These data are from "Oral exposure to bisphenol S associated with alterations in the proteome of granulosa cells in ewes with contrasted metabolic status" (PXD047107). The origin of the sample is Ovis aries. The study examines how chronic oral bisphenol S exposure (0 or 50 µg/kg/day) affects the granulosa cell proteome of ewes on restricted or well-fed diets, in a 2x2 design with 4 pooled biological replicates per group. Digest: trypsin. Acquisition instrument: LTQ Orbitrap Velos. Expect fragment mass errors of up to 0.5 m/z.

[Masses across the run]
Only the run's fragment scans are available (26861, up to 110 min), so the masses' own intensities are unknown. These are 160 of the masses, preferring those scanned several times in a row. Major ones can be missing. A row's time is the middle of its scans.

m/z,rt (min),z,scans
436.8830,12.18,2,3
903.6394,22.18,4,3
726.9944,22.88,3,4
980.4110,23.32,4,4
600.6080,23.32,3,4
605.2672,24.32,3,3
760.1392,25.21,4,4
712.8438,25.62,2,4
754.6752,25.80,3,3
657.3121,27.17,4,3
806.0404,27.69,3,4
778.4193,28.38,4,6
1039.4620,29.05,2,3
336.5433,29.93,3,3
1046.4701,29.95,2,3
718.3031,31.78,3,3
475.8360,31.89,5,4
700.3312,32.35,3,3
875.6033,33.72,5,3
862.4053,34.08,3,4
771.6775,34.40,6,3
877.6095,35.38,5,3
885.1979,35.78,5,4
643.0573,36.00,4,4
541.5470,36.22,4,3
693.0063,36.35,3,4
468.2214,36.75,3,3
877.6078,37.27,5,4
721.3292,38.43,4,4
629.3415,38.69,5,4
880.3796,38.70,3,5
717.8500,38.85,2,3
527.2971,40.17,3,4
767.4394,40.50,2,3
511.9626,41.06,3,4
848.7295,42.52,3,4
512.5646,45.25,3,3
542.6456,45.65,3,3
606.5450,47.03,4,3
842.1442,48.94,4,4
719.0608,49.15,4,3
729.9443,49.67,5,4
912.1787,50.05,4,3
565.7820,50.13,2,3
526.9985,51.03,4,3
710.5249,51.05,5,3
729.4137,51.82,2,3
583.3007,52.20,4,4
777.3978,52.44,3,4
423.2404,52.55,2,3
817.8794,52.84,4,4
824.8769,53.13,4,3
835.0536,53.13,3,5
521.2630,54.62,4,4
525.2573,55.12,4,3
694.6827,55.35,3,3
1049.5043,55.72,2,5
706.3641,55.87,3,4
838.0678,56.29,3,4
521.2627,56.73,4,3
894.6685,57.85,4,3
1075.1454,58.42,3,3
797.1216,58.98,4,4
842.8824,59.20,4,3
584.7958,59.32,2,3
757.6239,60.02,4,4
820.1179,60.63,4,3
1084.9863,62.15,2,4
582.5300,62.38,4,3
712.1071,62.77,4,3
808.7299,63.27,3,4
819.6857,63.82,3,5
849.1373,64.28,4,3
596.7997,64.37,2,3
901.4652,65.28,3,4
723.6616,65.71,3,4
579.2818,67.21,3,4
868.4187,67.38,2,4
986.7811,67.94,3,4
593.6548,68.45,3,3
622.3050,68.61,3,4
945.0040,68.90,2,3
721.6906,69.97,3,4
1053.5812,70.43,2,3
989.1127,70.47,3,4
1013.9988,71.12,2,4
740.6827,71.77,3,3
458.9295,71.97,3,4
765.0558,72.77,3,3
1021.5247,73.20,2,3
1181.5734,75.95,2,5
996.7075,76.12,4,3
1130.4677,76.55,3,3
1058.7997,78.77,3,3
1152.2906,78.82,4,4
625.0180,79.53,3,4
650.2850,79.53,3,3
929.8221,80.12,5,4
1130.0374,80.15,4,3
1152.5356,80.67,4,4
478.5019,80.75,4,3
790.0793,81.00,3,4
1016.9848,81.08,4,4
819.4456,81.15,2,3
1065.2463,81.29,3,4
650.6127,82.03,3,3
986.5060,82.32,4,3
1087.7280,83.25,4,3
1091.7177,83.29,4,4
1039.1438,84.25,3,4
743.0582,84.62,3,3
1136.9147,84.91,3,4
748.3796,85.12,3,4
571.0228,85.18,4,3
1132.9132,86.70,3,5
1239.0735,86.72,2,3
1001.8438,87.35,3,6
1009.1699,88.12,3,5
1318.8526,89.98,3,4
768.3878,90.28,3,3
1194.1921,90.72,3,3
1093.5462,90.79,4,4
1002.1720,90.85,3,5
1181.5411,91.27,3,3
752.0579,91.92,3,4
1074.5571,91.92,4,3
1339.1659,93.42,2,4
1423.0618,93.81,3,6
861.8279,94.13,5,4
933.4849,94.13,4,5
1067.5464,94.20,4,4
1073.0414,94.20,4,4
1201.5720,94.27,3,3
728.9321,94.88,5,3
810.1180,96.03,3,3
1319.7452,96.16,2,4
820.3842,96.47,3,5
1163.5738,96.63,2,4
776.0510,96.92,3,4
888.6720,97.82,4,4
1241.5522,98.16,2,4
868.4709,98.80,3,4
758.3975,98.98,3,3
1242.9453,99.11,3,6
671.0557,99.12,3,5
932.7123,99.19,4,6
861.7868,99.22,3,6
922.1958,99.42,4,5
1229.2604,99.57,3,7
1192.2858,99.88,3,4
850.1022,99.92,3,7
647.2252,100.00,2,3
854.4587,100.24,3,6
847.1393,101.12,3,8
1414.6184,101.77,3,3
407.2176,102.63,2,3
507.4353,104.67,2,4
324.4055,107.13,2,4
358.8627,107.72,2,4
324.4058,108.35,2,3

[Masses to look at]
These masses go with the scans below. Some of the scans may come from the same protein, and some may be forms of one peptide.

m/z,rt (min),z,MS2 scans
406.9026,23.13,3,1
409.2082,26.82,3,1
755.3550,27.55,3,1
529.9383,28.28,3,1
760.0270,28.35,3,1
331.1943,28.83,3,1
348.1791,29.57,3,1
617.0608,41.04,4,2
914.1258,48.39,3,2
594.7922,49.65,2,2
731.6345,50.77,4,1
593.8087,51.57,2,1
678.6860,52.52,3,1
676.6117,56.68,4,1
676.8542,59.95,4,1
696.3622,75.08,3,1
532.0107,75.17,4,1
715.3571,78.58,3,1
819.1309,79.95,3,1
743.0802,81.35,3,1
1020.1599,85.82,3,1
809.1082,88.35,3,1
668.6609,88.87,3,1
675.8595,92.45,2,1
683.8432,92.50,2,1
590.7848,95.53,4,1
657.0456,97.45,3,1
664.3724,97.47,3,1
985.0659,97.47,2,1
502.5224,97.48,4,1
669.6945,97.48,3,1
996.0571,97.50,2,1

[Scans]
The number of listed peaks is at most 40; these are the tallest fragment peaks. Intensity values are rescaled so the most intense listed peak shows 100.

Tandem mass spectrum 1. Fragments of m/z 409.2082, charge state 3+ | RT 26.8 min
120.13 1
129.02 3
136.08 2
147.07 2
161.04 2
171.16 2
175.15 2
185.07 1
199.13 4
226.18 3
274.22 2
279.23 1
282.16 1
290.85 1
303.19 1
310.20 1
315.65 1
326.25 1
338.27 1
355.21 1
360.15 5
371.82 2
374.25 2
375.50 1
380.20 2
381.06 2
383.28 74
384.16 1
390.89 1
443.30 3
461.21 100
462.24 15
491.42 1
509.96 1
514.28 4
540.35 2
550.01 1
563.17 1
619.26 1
Proposed sequence: TPFDPKETYK (99%)
Matched peaks:
461.21 b4
383.28 y6^2
462.24 b4 iso1
514.28 y8^2
199.13 b2
443.30 b4-18
136.08 Y immonium
374.25 y6-18^2
171.16 a2

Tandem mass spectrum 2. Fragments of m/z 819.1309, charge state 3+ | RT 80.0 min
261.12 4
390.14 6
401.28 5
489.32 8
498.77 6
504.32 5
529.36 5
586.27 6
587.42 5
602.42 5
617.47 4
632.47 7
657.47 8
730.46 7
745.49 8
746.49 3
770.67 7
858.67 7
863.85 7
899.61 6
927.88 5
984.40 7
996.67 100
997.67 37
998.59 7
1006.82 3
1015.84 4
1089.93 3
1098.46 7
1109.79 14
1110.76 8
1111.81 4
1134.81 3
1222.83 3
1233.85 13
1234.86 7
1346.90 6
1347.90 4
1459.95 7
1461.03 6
Proposed sequence: FLEVIKPFC[Carbamidomethyl]VILPEIQKPER (99%)
Matched peaks:
996.67 y8
997.67 y8 iso1
1109.79 y9
1233.85 b10
657.47 y5
489.32 b4
1110.76 y9 iso1
984.40 y16^2
1234.86 b10 iso1
863.85 y14^2
1459.95 b12
1098.46 y18^2
1461.03 b12 iso1
899.61 y7
1346.90 b11
602.42 b5
401.28 y3
529.36 y4
927.88 y15^2
261.12 b2
1347.90 b11 iso1
617.47 b10^2
1134.81 b9
1222.83 y10

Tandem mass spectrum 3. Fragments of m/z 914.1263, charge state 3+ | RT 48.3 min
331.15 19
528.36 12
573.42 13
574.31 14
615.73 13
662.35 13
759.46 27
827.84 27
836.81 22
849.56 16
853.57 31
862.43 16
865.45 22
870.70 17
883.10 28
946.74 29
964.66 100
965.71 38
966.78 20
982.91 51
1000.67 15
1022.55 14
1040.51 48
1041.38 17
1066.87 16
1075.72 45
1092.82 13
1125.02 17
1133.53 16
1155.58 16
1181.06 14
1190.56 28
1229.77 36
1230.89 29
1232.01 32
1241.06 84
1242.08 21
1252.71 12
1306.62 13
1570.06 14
Proposed sequence: IFTNDADFSGITNDHKPAVSQVVHK (99%)
Matched peaks:
964.66 y9
1241.06 y23^2
982.91 y18^2
1040.51 y19^2
1075.72 y20^2
965.71 y9 iso1
1229.77 y11
1230.89 y11 iso1
1190.56 y22^2
827.84 y23^3 or y15-18^2
759.46 b7-18
865.45 y16^2 or b24^3
836.81 y15^2
849.56 y8-18
1133.53 y21^2
1181.06 y22-18^2
1022.55 b19^2
574.31 b5-17
662.35 b6
1092.82 y10
615.73 y11^2

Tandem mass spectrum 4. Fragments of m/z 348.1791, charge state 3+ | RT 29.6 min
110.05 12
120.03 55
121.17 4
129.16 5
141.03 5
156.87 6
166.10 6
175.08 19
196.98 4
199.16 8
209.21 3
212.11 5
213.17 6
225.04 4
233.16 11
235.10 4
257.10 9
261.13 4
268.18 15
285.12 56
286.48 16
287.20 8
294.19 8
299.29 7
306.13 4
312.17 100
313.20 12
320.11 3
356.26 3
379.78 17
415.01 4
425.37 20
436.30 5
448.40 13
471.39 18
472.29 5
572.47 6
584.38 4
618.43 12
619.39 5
Proposed sequence: FHADFLHR (99%)
Matched peaks:
312.17 y2
285.12 b2
120.03 F immonium
425.37 y3
175.08 y1
471.39 b4
379.78 y6^2
448.40 y7^2
618.43 b5
110.05 H immonium
257.10 a2
294.19 y2-18
572.47 y4
472.29 b4 iso1
619.39 b5 iso1
356.26 b3

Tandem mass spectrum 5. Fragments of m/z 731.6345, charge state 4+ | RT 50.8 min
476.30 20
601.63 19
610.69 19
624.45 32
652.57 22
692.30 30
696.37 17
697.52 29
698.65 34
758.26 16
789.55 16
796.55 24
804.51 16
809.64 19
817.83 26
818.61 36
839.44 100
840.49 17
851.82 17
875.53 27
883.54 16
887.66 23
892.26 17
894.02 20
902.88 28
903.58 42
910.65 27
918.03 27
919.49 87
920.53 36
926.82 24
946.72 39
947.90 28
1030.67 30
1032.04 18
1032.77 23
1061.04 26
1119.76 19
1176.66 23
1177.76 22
Proposed sequence: KVFTQEADLSGITDDHKLEVSQVVHK (90%)
Matched peaks:
919.49 b8
946.72 y17^2
920.53 b8 iso1
697.52 y6
796.55 y7
1176.66 b11
652.57 y11^2
476.30 b4
1119.76 b10
804.51 b7

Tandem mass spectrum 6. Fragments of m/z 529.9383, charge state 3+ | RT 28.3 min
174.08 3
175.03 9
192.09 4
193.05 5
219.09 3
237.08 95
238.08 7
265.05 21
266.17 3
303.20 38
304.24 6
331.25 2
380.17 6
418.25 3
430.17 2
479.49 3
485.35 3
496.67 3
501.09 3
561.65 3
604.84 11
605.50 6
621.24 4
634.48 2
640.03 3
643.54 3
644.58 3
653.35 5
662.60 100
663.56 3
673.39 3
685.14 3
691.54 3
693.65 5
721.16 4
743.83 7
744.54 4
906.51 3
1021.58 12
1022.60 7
Proposed sequence: TYDSEFLVSKDKR (99%)
Matched peaks:
662.60 y11^2
237.08 a2
303.20 y2
265.05 b2
604.84 y10^2
175.03 y1
743.83 y12^2
380.17 b3
653.35 y11-18^2
418.25 y3

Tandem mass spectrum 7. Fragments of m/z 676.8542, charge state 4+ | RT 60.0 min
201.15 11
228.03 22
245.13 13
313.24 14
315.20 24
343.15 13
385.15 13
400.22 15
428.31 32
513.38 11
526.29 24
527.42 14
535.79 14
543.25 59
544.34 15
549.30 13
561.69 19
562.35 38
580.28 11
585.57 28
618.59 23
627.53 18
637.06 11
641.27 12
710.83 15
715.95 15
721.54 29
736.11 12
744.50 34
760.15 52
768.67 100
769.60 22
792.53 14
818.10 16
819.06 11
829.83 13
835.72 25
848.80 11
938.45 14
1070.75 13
Proposed sequence: SLNLDPSKTNVN[Deamidated]GGAIALGHPLAGSGSR (85%); else another sequence or form (15%)
Matched peaks:
768.67 y17^2
543.25 b5
760.15 y24^3
744.50 y8
428.31 b4
721.54 y23^3
585.57 b11^2
835.72 y26^3
526.29 b5-17 or y11^2
315.20 b3
618.59 y13^2
818.10 y18^2
544.34 b5 iso1
710.83 y16^2
535.79 b10^2
938.45 y10
1070.75 b10
245.13 y2-17
201.15 b2

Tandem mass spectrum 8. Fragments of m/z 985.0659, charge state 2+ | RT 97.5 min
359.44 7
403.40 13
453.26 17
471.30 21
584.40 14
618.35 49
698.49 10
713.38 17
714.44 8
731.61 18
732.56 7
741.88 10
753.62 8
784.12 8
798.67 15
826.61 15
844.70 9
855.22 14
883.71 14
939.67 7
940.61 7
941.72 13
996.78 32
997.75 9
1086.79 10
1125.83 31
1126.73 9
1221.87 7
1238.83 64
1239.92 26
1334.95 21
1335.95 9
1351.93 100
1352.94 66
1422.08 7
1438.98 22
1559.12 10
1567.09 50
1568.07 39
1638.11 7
Proposed sequence: QAVITKELIEIISGAAALE (99%)
Matched peaks:
1351.93 b12
1352.94 b12 iso1
1238.83 b11
1567.09 b15
618.35 y7
1568.07 b15 iso1
996.78 b9
1125.83 b10
1239.92 b11 iso1
1438.98 b13
1334.95 b12-17
731.61 y8
826.61 y9-18
883.71 b8
855.22 b17^2
403.40 y4
1086.79 y11
1126.73 b10 iso1
1335.95 b12-17 iso1
844.70 y9
997.75 b9 iso1
784.12 b15^2
753.62 b7-17
1638.11 b16
732.56 y8 iso1
1422.08 b13-17
1221.87 b11-17

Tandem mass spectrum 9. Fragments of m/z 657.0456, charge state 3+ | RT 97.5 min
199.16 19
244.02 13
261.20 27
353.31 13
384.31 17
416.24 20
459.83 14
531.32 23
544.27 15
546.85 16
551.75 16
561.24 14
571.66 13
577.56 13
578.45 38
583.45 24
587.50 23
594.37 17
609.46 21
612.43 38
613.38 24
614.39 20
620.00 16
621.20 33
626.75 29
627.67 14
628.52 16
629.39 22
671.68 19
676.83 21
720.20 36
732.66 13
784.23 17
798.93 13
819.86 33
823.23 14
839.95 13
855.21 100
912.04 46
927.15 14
Proposed sequence: QAVITKELIEIISGAAALE (90%)
Matched peaks:
855.21 b17^2
720.20 b13^2
819.86 b16^2
261.20 y2
531.32 y6
676.83 b12^2
784.23 b15^2
620.00 b11^2

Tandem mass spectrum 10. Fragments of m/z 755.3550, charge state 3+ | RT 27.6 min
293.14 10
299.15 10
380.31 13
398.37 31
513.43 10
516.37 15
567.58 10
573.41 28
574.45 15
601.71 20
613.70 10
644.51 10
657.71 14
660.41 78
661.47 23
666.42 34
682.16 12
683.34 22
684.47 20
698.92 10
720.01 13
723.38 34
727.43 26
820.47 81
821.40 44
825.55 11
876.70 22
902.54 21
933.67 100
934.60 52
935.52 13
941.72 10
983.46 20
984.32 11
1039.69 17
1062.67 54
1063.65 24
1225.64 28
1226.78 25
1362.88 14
Proposed sequence: IGKVDC[Carbamidomethyl]TQHYELC[Carbamidomethyl]SGNQVR (99%)
Matched peaks:
933.67 y8
820.47 y7
660.41 y6
1062.67 y9
934.60 y8 iso1
821.40 y7 iso1
666.42 b11^2
398.37 b4
1225.64 y10
573.41 y5
1226.78 y10 iso1
1063.65 y9 iso1
661.47 y6 iso1
876.70 y14^2
902.54 b8
601.71 b10^2
983.46 y16^2
1039.69 b9
516.37 y4
380.31 b4-18
682.16 y11^2
513.43 b5
698.92 y17^3
613.70 y10^2
299.15 b3

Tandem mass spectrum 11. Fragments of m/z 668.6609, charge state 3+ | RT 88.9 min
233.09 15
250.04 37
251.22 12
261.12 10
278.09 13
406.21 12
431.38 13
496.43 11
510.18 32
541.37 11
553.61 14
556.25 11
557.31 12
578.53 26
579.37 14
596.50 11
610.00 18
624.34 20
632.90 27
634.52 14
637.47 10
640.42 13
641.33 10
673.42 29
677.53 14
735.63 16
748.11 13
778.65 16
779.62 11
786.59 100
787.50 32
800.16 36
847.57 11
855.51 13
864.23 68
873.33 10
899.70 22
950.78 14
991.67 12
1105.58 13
Proposed sequence: none found

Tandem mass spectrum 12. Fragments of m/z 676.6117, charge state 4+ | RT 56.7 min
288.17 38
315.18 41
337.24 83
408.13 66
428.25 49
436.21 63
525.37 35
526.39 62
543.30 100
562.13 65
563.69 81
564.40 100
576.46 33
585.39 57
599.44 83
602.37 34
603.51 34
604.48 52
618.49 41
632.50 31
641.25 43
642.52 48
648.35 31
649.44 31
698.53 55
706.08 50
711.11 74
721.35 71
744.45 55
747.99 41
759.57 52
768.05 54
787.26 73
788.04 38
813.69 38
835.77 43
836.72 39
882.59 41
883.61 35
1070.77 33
Relative to scan 7, the neutral mass is about 0.97 Da lighter. The peaks in common include that scan's b3, b5, b11^2, y8, y16^2 and y23^3.
Proposed sequence: SLNLDPSKTNVNGGAIALGHPLAGSGSR (90%)
Matched peaks:
543.30 b5
711.11 y16^2
721.35 y23^3
585.39 b11^2
744.45 y8
768.05 y17^2
428.25 b4 or b8^2
642.52 b12^2
315.18 b3
747.99 b23^3

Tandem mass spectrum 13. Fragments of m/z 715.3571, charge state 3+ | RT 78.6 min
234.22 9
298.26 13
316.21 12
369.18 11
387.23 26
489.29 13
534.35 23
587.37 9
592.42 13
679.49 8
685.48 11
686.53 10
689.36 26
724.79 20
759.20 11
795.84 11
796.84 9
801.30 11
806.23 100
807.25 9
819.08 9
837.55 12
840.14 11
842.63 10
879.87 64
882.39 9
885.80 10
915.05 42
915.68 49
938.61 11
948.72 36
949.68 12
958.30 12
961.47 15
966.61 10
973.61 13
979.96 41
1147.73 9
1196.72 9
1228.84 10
Proposed sequence: DAEAFYASEVLPINFKDSK (90%)
Matched peaks:
806.23 y14^2
879.87 y15^2
915.05 y16^2
979.96 y17^2
948.72 y8
689.36 y12^2
387.23 b4
534.35 b5
724.79 y13^2
298.26 b3-18
949.68 y8 iso1
837.55 b8-18
316.21 b3
369.18 b4-18
1196.72 b11
234.22 y2

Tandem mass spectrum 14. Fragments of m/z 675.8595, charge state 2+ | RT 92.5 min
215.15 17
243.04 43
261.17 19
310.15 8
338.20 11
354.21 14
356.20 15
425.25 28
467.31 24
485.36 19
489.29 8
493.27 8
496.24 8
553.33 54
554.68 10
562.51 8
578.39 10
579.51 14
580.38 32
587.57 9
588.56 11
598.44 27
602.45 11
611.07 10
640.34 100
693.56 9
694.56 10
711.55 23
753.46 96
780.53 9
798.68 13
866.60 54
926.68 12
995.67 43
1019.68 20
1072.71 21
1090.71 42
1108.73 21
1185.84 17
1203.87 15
Proposed sequence: ELIEIISGAAALE plus a sodium ion in place of a proton (+21.982 Da), site not determined (90%)
Matched peaks:
640.34 y7
753.46 y8
553.33 y6
866.60 y9
995.67 y10
243.04 b2
580.38 b5-18
425.25 y4
598.44 b5
467.31 b4-18
711.55 b6
1108.73 y11
485.36 b4
215.15 a2
356.20 b3
354.21 y3
798.68 b7
926.68 b9
338.20 b3-18
693.56 b6-18
780.53 b7-18
496.24 y5

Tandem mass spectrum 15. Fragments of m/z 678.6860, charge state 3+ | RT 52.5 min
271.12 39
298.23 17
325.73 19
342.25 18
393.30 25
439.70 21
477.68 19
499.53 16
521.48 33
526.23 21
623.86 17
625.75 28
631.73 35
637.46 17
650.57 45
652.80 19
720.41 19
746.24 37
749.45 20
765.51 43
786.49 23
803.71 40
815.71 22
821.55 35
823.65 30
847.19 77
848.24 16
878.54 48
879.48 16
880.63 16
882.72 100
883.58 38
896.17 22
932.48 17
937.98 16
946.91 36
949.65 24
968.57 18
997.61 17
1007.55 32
Proposed sequence: AAQASDLEKIELDEKAFR (99%)
Matched peaks:
882.72 y15^2
847.19 y14^2
878.54 y7
650.57 y5
765.51 y6
803.71 y13^2
271.12 b3
746.24 y12^2
946.91 y16^2
821.55 b15^2
631.73 y16^3
521.48 y4
1007.55 y8
393.30 y3
786.49 b8
526.23 b6-18
325.73 y5^2
342.25 b4
879.48 y7 iso1

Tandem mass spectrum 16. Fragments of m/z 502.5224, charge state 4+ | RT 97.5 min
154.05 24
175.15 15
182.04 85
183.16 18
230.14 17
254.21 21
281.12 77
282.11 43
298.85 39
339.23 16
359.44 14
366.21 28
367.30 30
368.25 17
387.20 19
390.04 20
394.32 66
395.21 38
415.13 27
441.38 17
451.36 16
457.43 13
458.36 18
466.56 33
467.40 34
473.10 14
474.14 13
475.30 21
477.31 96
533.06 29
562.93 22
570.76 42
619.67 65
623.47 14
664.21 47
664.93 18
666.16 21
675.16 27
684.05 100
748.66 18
Proposed sequence: QAVITKELIEIISGAAALE with a calcium ion in place of two protons (+37.947 Da); the site is not settled (35%); else another sequence or form (65%)
Matched peaks:
182.04 b2-18
281.12 b3-18 or y2-18
394.32 b4-18
298.85 y2
748.66 b14^2
441.38 y4
623.47 b6-18

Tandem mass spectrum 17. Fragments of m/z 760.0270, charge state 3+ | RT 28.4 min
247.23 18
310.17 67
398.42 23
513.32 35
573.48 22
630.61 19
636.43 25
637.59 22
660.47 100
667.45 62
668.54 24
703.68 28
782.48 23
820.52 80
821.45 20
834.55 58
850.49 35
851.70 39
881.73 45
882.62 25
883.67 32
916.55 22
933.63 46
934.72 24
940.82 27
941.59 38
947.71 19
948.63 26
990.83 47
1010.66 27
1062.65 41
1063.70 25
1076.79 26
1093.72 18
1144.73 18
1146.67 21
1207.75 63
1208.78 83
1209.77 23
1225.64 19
Relative to scan 10, the neutral mass is about 14.02 Da heavier. Recurring here: that scan's b4, b5, y5, y6, y7, y8, y9 and y10. Moved by the same mass, divided by the ion's charge: that scan's b8 to 916.55, y14^2 to 883.67, y16^2 to 990.83, y17^3 to 703.68.
Proposed sequence: IGKVDC[Propionamide]TQHYELC[Carbamidomethyl]SGNQVR (70%); else another sequence or form (30%)
Matched peaks:
660.47 y6
820.52 y7
990.83 y16^2
933.63 y8
881.73 b15^2
1062.65 y9
513.32 b5
883.67 y14^2
703.68 y17^3
1063.70 y9 iso1
934.72 y8 iso1
398.42 b4
573.48 y5
916.55 b8
821.45 y7 iso1
1225.64 y10

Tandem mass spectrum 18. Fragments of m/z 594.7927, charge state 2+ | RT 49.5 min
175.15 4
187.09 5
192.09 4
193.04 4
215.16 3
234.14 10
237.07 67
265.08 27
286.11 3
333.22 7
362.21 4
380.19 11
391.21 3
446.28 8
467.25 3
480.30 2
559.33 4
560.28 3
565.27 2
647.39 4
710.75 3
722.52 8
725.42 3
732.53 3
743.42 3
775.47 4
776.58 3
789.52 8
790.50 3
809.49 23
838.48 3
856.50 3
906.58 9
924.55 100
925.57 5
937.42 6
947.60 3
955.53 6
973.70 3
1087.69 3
Proposed sequence: TYDSEFLVSK (99%)
Matched peaks:
924.55 y8
237.07 a2
265.08 b2
809.49 y7
380.19 b3
234.14 y2
906.58 y8-18
446.28 y4
722.52 y6
333.22 y3
955.53 b8
937.42 b8-18
925.57 y8 iso1
362.21 b3-18
856.50 b7
838.48 b7-18
467.25 b4
725.42 b6-18
743.42 b6
1087.69 y9

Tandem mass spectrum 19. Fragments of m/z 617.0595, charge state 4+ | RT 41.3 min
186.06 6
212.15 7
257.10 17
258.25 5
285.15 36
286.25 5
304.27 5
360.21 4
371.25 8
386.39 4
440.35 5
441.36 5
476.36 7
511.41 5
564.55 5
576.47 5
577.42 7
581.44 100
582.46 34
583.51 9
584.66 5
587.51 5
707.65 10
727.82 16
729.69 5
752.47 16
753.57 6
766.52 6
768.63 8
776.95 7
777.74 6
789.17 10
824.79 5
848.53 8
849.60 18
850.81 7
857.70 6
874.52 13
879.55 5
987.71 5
Proposed sequence: HFPEAGIHYADSTTGDGKPLPVR (99%)
Matched peaks:
581.44 y5
285.15 b2
582.46 y5 iso1
257.10 a2 or y2-17
752.47 b7
727.82 y21^3
707.65 y14^2
789.17 y15^2
848.53 y16-18^2
371.25 y3
766.52 y7
857.70 y16^2
753.57 b7 iso1
511.41 b4

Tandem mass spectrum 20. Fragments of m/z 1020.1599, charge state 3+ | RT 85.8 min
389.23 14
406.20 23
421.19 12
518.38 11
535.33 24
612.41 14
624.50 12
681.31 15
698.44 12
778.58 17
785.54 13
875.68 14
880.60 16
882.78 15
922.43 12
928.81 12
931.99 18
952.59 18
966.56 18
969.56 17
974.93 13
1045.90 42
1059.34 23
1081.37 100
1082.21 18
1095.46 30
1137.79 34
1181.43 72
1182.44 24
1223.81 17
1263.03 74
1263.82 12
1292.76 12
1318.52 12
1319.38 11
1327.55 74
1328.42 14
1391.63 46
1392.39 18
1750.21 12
Proposed sequence: NYQEYSLANIIYYSLKESTTSEQSAR (99%)
Matched peaks:
1081.37 y19^2
1263.03 y22^2
1327.55 y23^2
1181.43 y21^2
1391.63 y24^2
1045.90 y18^2
1137.79 y20^2
1095.46 y10
535.33 b4
406.20 b3
966.56 y9
952.59 b8-17
931.99 y16^2
778.58 y7
969.56 b8
1223.81 y11
880.60 b7-18
681.31 b5-17
389.23 b3-17
612.41 y11^2
875.68 y15^2
698.44 b5
1292.76 b11-17
518.38 b4-17

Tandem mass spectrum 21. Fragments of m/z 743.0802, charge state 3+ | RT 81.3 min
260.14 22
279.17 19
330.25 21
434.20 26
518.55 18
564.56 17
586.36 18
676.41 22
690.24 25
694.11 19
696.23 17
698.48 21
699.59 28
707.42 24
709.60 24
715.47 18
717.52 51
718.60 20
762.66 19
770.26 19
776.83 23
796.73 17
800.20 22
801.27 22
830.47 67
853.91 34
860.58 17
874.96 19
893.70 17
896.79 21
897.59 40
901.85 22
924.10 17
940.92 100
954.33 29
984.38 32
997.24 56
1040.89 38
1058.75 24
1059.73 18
Proposed sequence: FSISSDYKLKDILSQLEIK (99%)
Matched peaks:
940.92 y16^2
830.47 y7
997.24 y17^2
717.52 y6
1040.89 y18^2 or b18^2
853.91 y14^2
984.38 b17^2
699.59 b12^2
434.20 y11^3
1058.75 y9
800.20 b7
260.14 y2
330.25 b3-18
896.79 y15^2
718.60 y6 iso1
1059.73 y9 iso1

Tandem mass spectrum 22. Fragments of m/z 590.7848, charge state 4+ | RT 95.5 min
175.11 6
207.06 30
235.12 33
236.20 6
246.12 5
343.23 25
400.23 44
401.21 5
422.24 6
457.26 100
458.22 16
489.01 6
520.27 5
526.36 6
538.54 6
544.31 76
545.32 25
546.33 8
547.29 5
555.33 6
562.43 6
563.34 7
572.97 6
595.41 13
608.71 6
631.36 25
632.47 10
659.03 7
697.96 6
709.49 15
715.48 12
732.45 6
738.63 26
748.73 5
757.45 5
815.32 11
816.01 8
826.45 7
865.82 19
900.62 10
Proposed sequence: FSGNLLVSLLGTWSDTSSGGPAR with a calcium ion in place of two protons (+37.947 Da) (unlocalised) (90%)
Matched peaks:
457.26 y5
544.31 y6
400.23 y4
235.12 b2
207.06 a2
738.63 b14^2
545.32 y6 iso1
631.36 y7
343.23 y3
865.82 b16^2
458.22 y5 iso1
715.48 y14^2
815.32 y16^2 or b15^2
632.47 y7 iso1
659.03 y13^2
526.36 y6-18
175.11 y1
732.45 y8
401.21 y4 iso1
246.12 y2

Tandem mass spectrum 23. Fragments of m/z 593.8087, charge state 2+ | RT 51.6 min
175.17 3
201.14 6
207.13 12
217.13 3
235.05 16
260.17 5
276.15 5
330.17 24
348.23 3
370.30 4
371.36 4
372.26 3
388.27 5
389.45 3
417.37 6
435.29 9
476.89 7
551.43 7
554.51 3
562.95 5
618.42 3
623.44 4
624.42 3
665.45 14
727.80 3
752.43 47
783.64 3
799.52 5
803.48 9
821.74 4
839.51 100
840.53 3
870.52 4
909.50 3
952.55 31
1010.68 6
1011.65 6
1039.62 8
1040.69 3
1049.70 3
Proposed sequence: FSISSNYQLK (99%)
Matched peaks:
839.51 y7
752.43 y6
952.55 y8
330.17 b3-18
235.05 b2
665.45 y5
207.13 a2
435.29 b4
1039.62 y9
551.43 y4
476.89 y8^2
417.37 b4-18
260.17 y2
799.52 b7
388.27 y3
371.36 y3-17
370.30 y3-18
909.50 b8-18
618.42 b6-18
217.13 b2-18
840.53 y7 iso1
348.23 b3

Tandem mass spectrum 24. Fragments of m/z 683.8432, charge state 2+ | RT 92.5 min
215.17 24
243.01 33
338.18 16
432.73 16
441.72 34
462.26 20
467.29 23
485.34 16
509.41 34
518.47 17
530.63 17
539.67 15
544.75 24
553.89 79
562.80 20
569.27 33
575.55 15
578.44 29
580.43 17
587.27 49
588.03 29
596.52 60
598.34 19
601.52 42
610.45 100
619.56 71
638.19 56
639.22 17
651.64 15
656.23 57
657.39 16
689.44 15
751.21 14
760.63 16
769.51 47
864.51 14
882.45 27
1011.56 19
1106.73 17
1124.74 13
Against scan 14, the neutral mass is about 15.97 Da heavier. Shared peaks include scan 14's b2, b4 and b5. Moved by the same mass: that scan's y6 to 569.27, y7 to 656.23, y8 to 769.51, y9 to 882.45, y10 to 1011.56.
Proposed sequence: ELIEIISGAAALE with a calcium ion in place of two protons (+37.947 Da); the site is not settled (90%)
Matched peaks:
656.23 y7
769.51 y8
243.01 b2
569.27 y6
882.45 y9
215.17 a2
467.29 b4-18
598.34 b5
1011.56 y10
580.43 b5-18
338.18 b3-18
657.39 y7 iso1
485.34 b4
864.51 y9-18

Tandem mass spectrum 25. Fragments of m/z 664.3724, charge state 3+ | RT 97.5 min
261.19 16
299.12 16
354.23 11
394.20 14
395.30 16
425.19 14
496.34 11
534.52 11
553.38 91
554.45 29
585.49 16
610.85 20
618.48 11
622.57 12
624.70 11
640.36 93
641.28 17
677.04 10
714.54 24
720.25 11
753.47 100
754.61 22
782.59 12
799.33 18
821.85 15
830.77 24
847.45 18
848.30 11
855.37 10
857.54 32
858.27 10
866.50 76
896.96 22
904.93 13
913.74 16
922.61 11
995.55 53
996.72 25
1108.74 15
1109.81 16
Compared with scan 8, this peptide measures about 21.98 Da heavier. Shared peaks include scan 8's b17^2. Moved by the same mass: that scan's y4 to 425.19, y7 to 640.36, y8 to 753.47, y9 to 866.50, y11 to 1108.74.
Proposed sequence: QAVITKELIEIISGAAALE + a sodium ion in place of a proton (+21.982 Da) (site open) (90%)
Matched peaks:
753.47 y8
640.36 y7
553.38 y6
866.50 y9
995.55 y10
554.45 y6 iso1
754.61 y8 iso1
896.96 y17^2
847.45 y16^2
641.28 y7 iso1
395.30 b4-17
299.12 b3
1108.74 y11
425.19 y4
496.34 y5
720.25 b13^2
354.23 y3
855.37 b17^2

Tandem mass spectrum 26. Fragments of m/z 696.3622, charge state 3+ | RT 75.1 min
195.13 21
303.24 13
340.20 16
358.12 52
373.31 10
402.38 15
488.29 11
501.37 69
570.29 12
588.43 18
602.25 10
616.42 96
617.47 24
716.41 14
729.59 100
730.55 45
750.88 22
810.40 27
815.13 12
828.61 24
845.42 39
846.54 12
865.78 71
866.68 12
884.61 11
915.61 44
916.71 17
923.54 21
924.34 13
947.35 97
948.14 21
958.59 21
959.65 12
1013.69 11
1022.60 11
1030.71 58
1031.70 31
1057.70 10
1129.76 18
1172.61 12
Proposed sequence: GHYTEGAELVDSVLDVVRK (99%)
Matched peaks:
729.59 y6
947.35 y17^2
616.42 y5
865.78 y16^2
501.37 y4
1030.71 y9
358.12 b3
730.55 y6 iso1
915.61 y8
845.42 b8
1031.70 y9 iso1
828.61 y7
617.47 y5 iso1
750.88 y14^2
958.59 b9
195.13 b2
588.43 b5
1129.76 y10
916.71 y8 iso1
340.20 b3-18
402.38 y3
716.41 b7
303.24 y2
846.54 b8 iso1
815.13 y15^2
959.65 b9 iso1
1172.61 b11
570.29 b5-18
1013.69 y9-17
1057.70 b10

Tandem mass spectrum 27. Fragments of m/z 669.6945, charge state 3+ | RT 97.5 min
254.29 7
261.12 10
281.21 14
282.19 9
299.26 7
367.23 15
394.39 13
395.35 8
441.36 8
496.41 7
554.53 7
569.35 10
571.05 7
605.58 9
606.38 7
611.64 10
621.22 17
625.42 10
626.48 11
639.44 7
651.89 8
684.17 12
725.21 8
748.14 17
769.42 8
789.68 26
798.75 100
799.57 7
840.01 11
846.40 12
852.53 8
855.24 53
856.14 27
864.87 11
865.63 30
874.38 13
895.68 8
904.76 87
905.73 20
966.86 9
Proposed sequence: unassigned

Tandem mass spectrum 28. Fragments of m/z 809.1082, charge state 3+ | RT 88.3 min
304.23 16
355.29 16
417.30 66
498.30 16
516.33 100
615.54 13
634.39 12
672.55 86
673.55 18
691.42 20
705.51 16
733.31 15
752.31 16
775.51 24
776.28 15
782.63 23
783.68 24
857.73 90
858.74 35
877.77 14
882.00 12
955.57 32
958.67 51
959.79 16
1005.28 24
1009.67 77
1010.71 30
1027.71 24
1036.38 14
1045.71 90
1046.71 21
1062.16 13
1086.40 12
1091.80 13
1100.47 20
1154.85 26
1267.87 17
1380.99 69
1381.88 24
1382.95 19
Proposed sequence: LLQYADALEHLLSTGQGVVLER (99%)
Matched peaks:
516.33 y4
857.73 y8
1045.71 y10
672.55 y6
1380.99 b12
417.30 y3
958.67 y9
858.74 y8 iso1
955.57 b18^2
1154.85 b10
1005.28 b19^2
775.51 b7
1381.88 b12 iso1
783.68 y7-17
782.63 y7-18
1046.71 y10 iso1
1100.47 y20^2
673.55 y6 iso1
1267.87 b11
355.29 b3
498.30 y4-18
304.23 y2
959.79 y9 iso1
1036.38 y19^2
877.77 b16^2
615.54 y5
634.39 b11^2

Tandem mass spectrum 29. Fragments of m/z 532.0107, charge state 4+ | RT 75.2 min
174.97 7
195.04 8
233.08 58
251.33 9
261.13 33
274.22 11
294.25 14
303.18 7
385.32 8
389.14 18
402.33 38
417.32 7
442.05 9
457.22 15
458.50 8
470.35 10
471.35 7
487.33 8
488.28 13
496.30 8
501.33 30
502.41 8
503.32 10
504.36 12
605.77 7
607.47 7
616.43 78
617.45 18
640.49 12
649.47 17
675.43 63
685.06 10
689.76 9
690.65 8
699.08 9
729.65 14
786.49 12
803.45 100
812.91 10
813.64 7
Against scan 26, this peptide measures about 37.95 Da heavier. Recurring here: that scan's b2, y2, y3, y4, y5 and y6.
Proposed sequence: GHYTEGAELVDSVLDVVRK + a calcium ion in place of two protons (+37.947 Da) (site open) (90%)
Matched peaks:
616.43 y5
402.33 y3
501.33 y4
617.45 y5 iso1
649.47 b12^2
729.65 y6
812.91 b15^2
699.08 b13^2
251.33 y4^2
385.32 y3-17
195.04 b2
458.50 y8^2
502.41 y4 iso1
303.18 y2
605.77 b11^2

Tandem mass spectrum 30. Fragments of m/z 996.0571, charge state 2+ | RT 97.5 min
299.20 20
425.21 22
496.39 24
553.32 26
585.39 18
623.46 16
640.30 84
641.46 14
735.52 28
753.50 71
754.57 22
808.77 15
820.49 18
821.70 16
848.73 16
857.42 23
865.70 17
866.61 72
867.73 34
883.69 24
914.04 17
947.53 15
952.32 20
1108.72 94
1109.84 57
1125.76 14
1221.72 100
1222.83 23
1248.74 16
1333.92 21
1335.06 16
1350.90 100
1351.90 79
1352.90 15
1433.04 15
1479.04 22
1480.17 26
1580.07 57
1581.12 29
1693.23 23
The same neutral mass as scan 25, at another charge and at about the same time. The peaks in common include scan 25's b3, y4, y6, y7, y8, y9 and y11.
Proposed sequence: QAVITKELIEIISGAAALE + a sodium ion in place of a proton (+21.982 Da) (site open) (90%)
Matched peaks:
1221.72 y12
1350.90 y13
1108.72 y11
640.30 y7
866.61 y9
753.50 y8
1580.07 y15
1109.84 y11 iso1
867.73 y9 iso1
1581.12 y15 iso1
735.52 y8-18
553.32 y6
883.69 b8
496.39 y5 or b5-17
1222.83 y12 iso1
1693.23 y16
1479.04 y14
754.57 y8 iso1
425.21 y4
1333.92 b12-18
299.20 b3
865.70 b8-18
1335.06 b12-18 iso1
623.46 b6-18
1125.76 b10

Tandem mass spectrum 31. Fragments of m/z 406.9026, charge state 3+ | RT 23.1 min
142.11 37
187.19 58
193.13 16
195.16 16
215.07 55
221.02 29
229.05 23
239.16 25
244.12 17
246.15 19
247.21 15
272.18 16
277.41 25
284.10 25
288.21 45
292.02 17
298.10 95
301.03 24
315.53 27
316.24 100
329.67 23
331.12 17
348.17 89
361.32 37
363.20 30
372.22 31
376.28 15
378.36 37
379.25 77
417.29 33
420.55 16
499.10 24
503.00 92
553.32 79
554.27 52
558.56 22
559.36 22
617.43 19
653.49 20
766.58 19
Proposed sequence: ITTHLVHELR (99%)
Matched peaks:
316.24 b3
503.00 y8^2
553.32 y9^2
187.19 a2
215.07 b2
554.27 y4
288.21 y2
417.29 y3
284.10 b5^2
653.49 y5
766.58 y6

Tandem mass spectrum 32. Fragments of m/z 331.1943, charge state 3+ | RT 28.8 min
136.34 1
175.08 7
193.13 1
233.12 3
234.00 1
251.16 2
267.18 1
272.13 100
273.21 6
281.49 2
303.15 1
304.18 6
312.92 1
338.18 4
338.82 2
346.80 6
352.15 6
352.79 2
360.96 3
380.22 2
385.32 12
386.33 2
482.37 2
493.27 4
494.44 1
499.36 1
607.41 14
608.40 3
Proposed sequence: IHELNLPR (99%)
Matched peaks:
272.13 y2
607.41 b5
385.32 y3
175.08 y1
304.18 b5^2
493.27 b4
360.96 b6^2
233.12 b2-18
608.40 b5 iso1
251.16 b2
380.22 b3
386.33 y3 iso1
494.44 b4 iso1
499.36 y4

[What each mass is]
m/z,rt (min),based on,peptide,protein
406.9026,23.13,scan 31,ITTHLVHELR,"3-ketoacyl-CoA thiolase, mitochondrial (A0A835ZP72)"
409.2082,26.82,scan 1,TPFDPKETYK,Serpin domain-containing protein (A0A835ZX46)
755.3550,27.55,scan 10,IGKVDC[Carbamidomethyl]TQHYELC[Carbamidomethyl]SGNQVR,TXNDC5
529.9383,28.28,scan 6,TYDSEFLVSKDKR,Uncharacterized protein (A0AC11BDH1)
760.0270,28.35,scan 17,IGKVDC[Propionamide]TQHYELC[Carbamidomethyl]SGNQVR (uncertain),"TXNDC5, if the peptide is right"
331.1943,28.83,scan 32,IHELNLPR,Serpin domain-containing protein (A0A835ZX46)
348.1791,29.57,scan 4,FHADFLHR,AB hydrolase-1 domain-containing protein (A0A836CVT8)
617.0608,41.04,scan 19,HFPEAGIHYADSTTGDGKPLPVR,"NADH dehydrogenase [ubiquinone] 1 alpha subcomplex subunit 10, mitochondrial (A0A8N7XJK5)"
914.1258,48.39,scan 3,IFTNDADFSGITNDHKPAVSQVVHK,Uncharacterized protein (A0AC11BDH1)
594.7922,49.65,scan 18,TYDSEFLVSK,Uncharacterized protein (A0AC11BDH1)
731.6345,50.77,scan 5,KVFTQEADLSGITDDHKLEVSQVVHK,Serpin domain-containing protein (A0A835ZX46)
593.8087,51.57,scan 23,FSISSNYQLK,Uncharacterized protein (A0AC11BDH1)
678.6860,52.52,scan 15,AAQASDLEKIELDEKAFR,TALDO1
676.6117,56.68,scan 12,SLNLDPSKTNVNGGAIALGHPLAGSGSR,"3-ketoacyl-CoA thiolase, mitochondrial (A0A835ZP72)"
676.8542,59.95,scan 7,SLNLDPSKTNVN[Deamidated]GGAIALGHPLAGSGSR,"3-ketoacyl-CoA thiolase, mitochondrial (A0A835ZP72)"
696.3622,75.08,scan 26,GHYTEGAELVDSVLDVVRK,TUBB
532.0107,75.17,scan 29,"GHYTEGAELVDSVLDVVRK plus a calcium ion in place of two protons (+37.947 Da), site not determined",TUBB
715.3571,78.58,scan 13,DAEAFYASEVLPINFKDSK,Uncharacterized protein (A0AC11BDH1)
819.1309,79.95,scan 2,FLEVIKPFC[Carbamidomethyl]VILPEIQKPER,SEC61A1
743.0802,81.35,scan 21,FSISSDYKLKDILSQLEIK,Serpin domain-containing protein (A0A835ZX46)
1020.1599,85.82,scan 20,NYQEYSLANIIYYSLKESTTSEQSAR,ATP5F1C
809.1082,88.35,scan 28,LLQYADALEHLLSTGQGVVLER,"NADH dehydrogenase [ubiquinone] 1 alpha subcomplex subunit 10, mitochondrial (A0A8N7XJK5)"
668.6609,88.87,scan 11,not assigned,-
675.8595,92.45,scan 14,ELIEIISGAAALE with a sodium ion in place of a proton (+21.982 Da); the site is not settled,ATP5F1C
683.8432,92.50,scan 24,ELIEIISGAAALE with a calcium ion in place of two protons (+37.947 Da); the site is not settled,ATP5F1C
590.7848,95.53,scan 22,FSGNLLVSLLGTWSDTSSGGPAR with a calcium ion in place of two protons (+37.947 Da); the site is not settled,SEC61A1
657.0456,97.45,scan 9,QAVITKELIEIISGAAALE,ATP5F1C
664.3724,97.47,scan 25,QAVITKELIEIISGAAALE with a sodium ion in place of a proton (+21.982 Da) (unlocalised),ATP5F1C
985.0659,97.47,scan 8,QAVITKELIEIISGAAALE,ATP5F1C
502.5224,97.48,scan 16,"QAVITKELIEIISGAAALE, carrying a calcium ion in place of two protons (+37.947 Da) at an undetermined site (only a guess)","ATP5F1C, if the peptide is right"
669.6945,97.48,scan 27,not assigned,-
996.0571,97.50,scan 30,QAVITKELIEIISGAAALE + a sodium ion in place of a proton (+21.982 Da) (site open),ATP5F1C

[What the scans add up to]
- Scans 1, 5, 21 and 32: 4 peptides of Serpin domain-containing protein (JEQ12_008023, A0A835ZX46). These scans cover residues 201-210 and 290-342 of its 402 residues.
- Scans 2 and 22: 2 peptides of SEC61 translocon subunit alpha 1 (SEC61A1, A0AC11BZK8). These scans cover residues 5-24 and 317-339 of its 481 residues.
- Scans 3, 6, 13, 18 and 23: 5 peptides of Uncharacterized protein (A0AC11BDH1). These scans cover residues 212-230, 282-294, 371-380 and 391-415 of its 475 residues.
- Scans 7, 12 and 31: 2 peptides of 3-ketoacyl-CoA thiolase, mitochondrial (JEQ12_012031, A0A835ZP72). These scans cover residues 333-370 of its 498 residues.
- Scans 8, 9, 14, 20, 24, 25 and 30: 3 peptides of ATP synthase F1 subunit gamma (ATP5F1C, A0AC11AZD8). These scans cover residues 228-253 and 280-298 of its 298 residues. Scan 16 may belong here too.
- Scans 19 and 28: 2 peptides of NADH dehydrogenase [ubiquinone] 1 alpha subcomplex subunit 10, mitochondrial (JEQ12_000054, A0A8N7XJK5). These scans cover residues 85-107 and 140-161 of its 355 residues.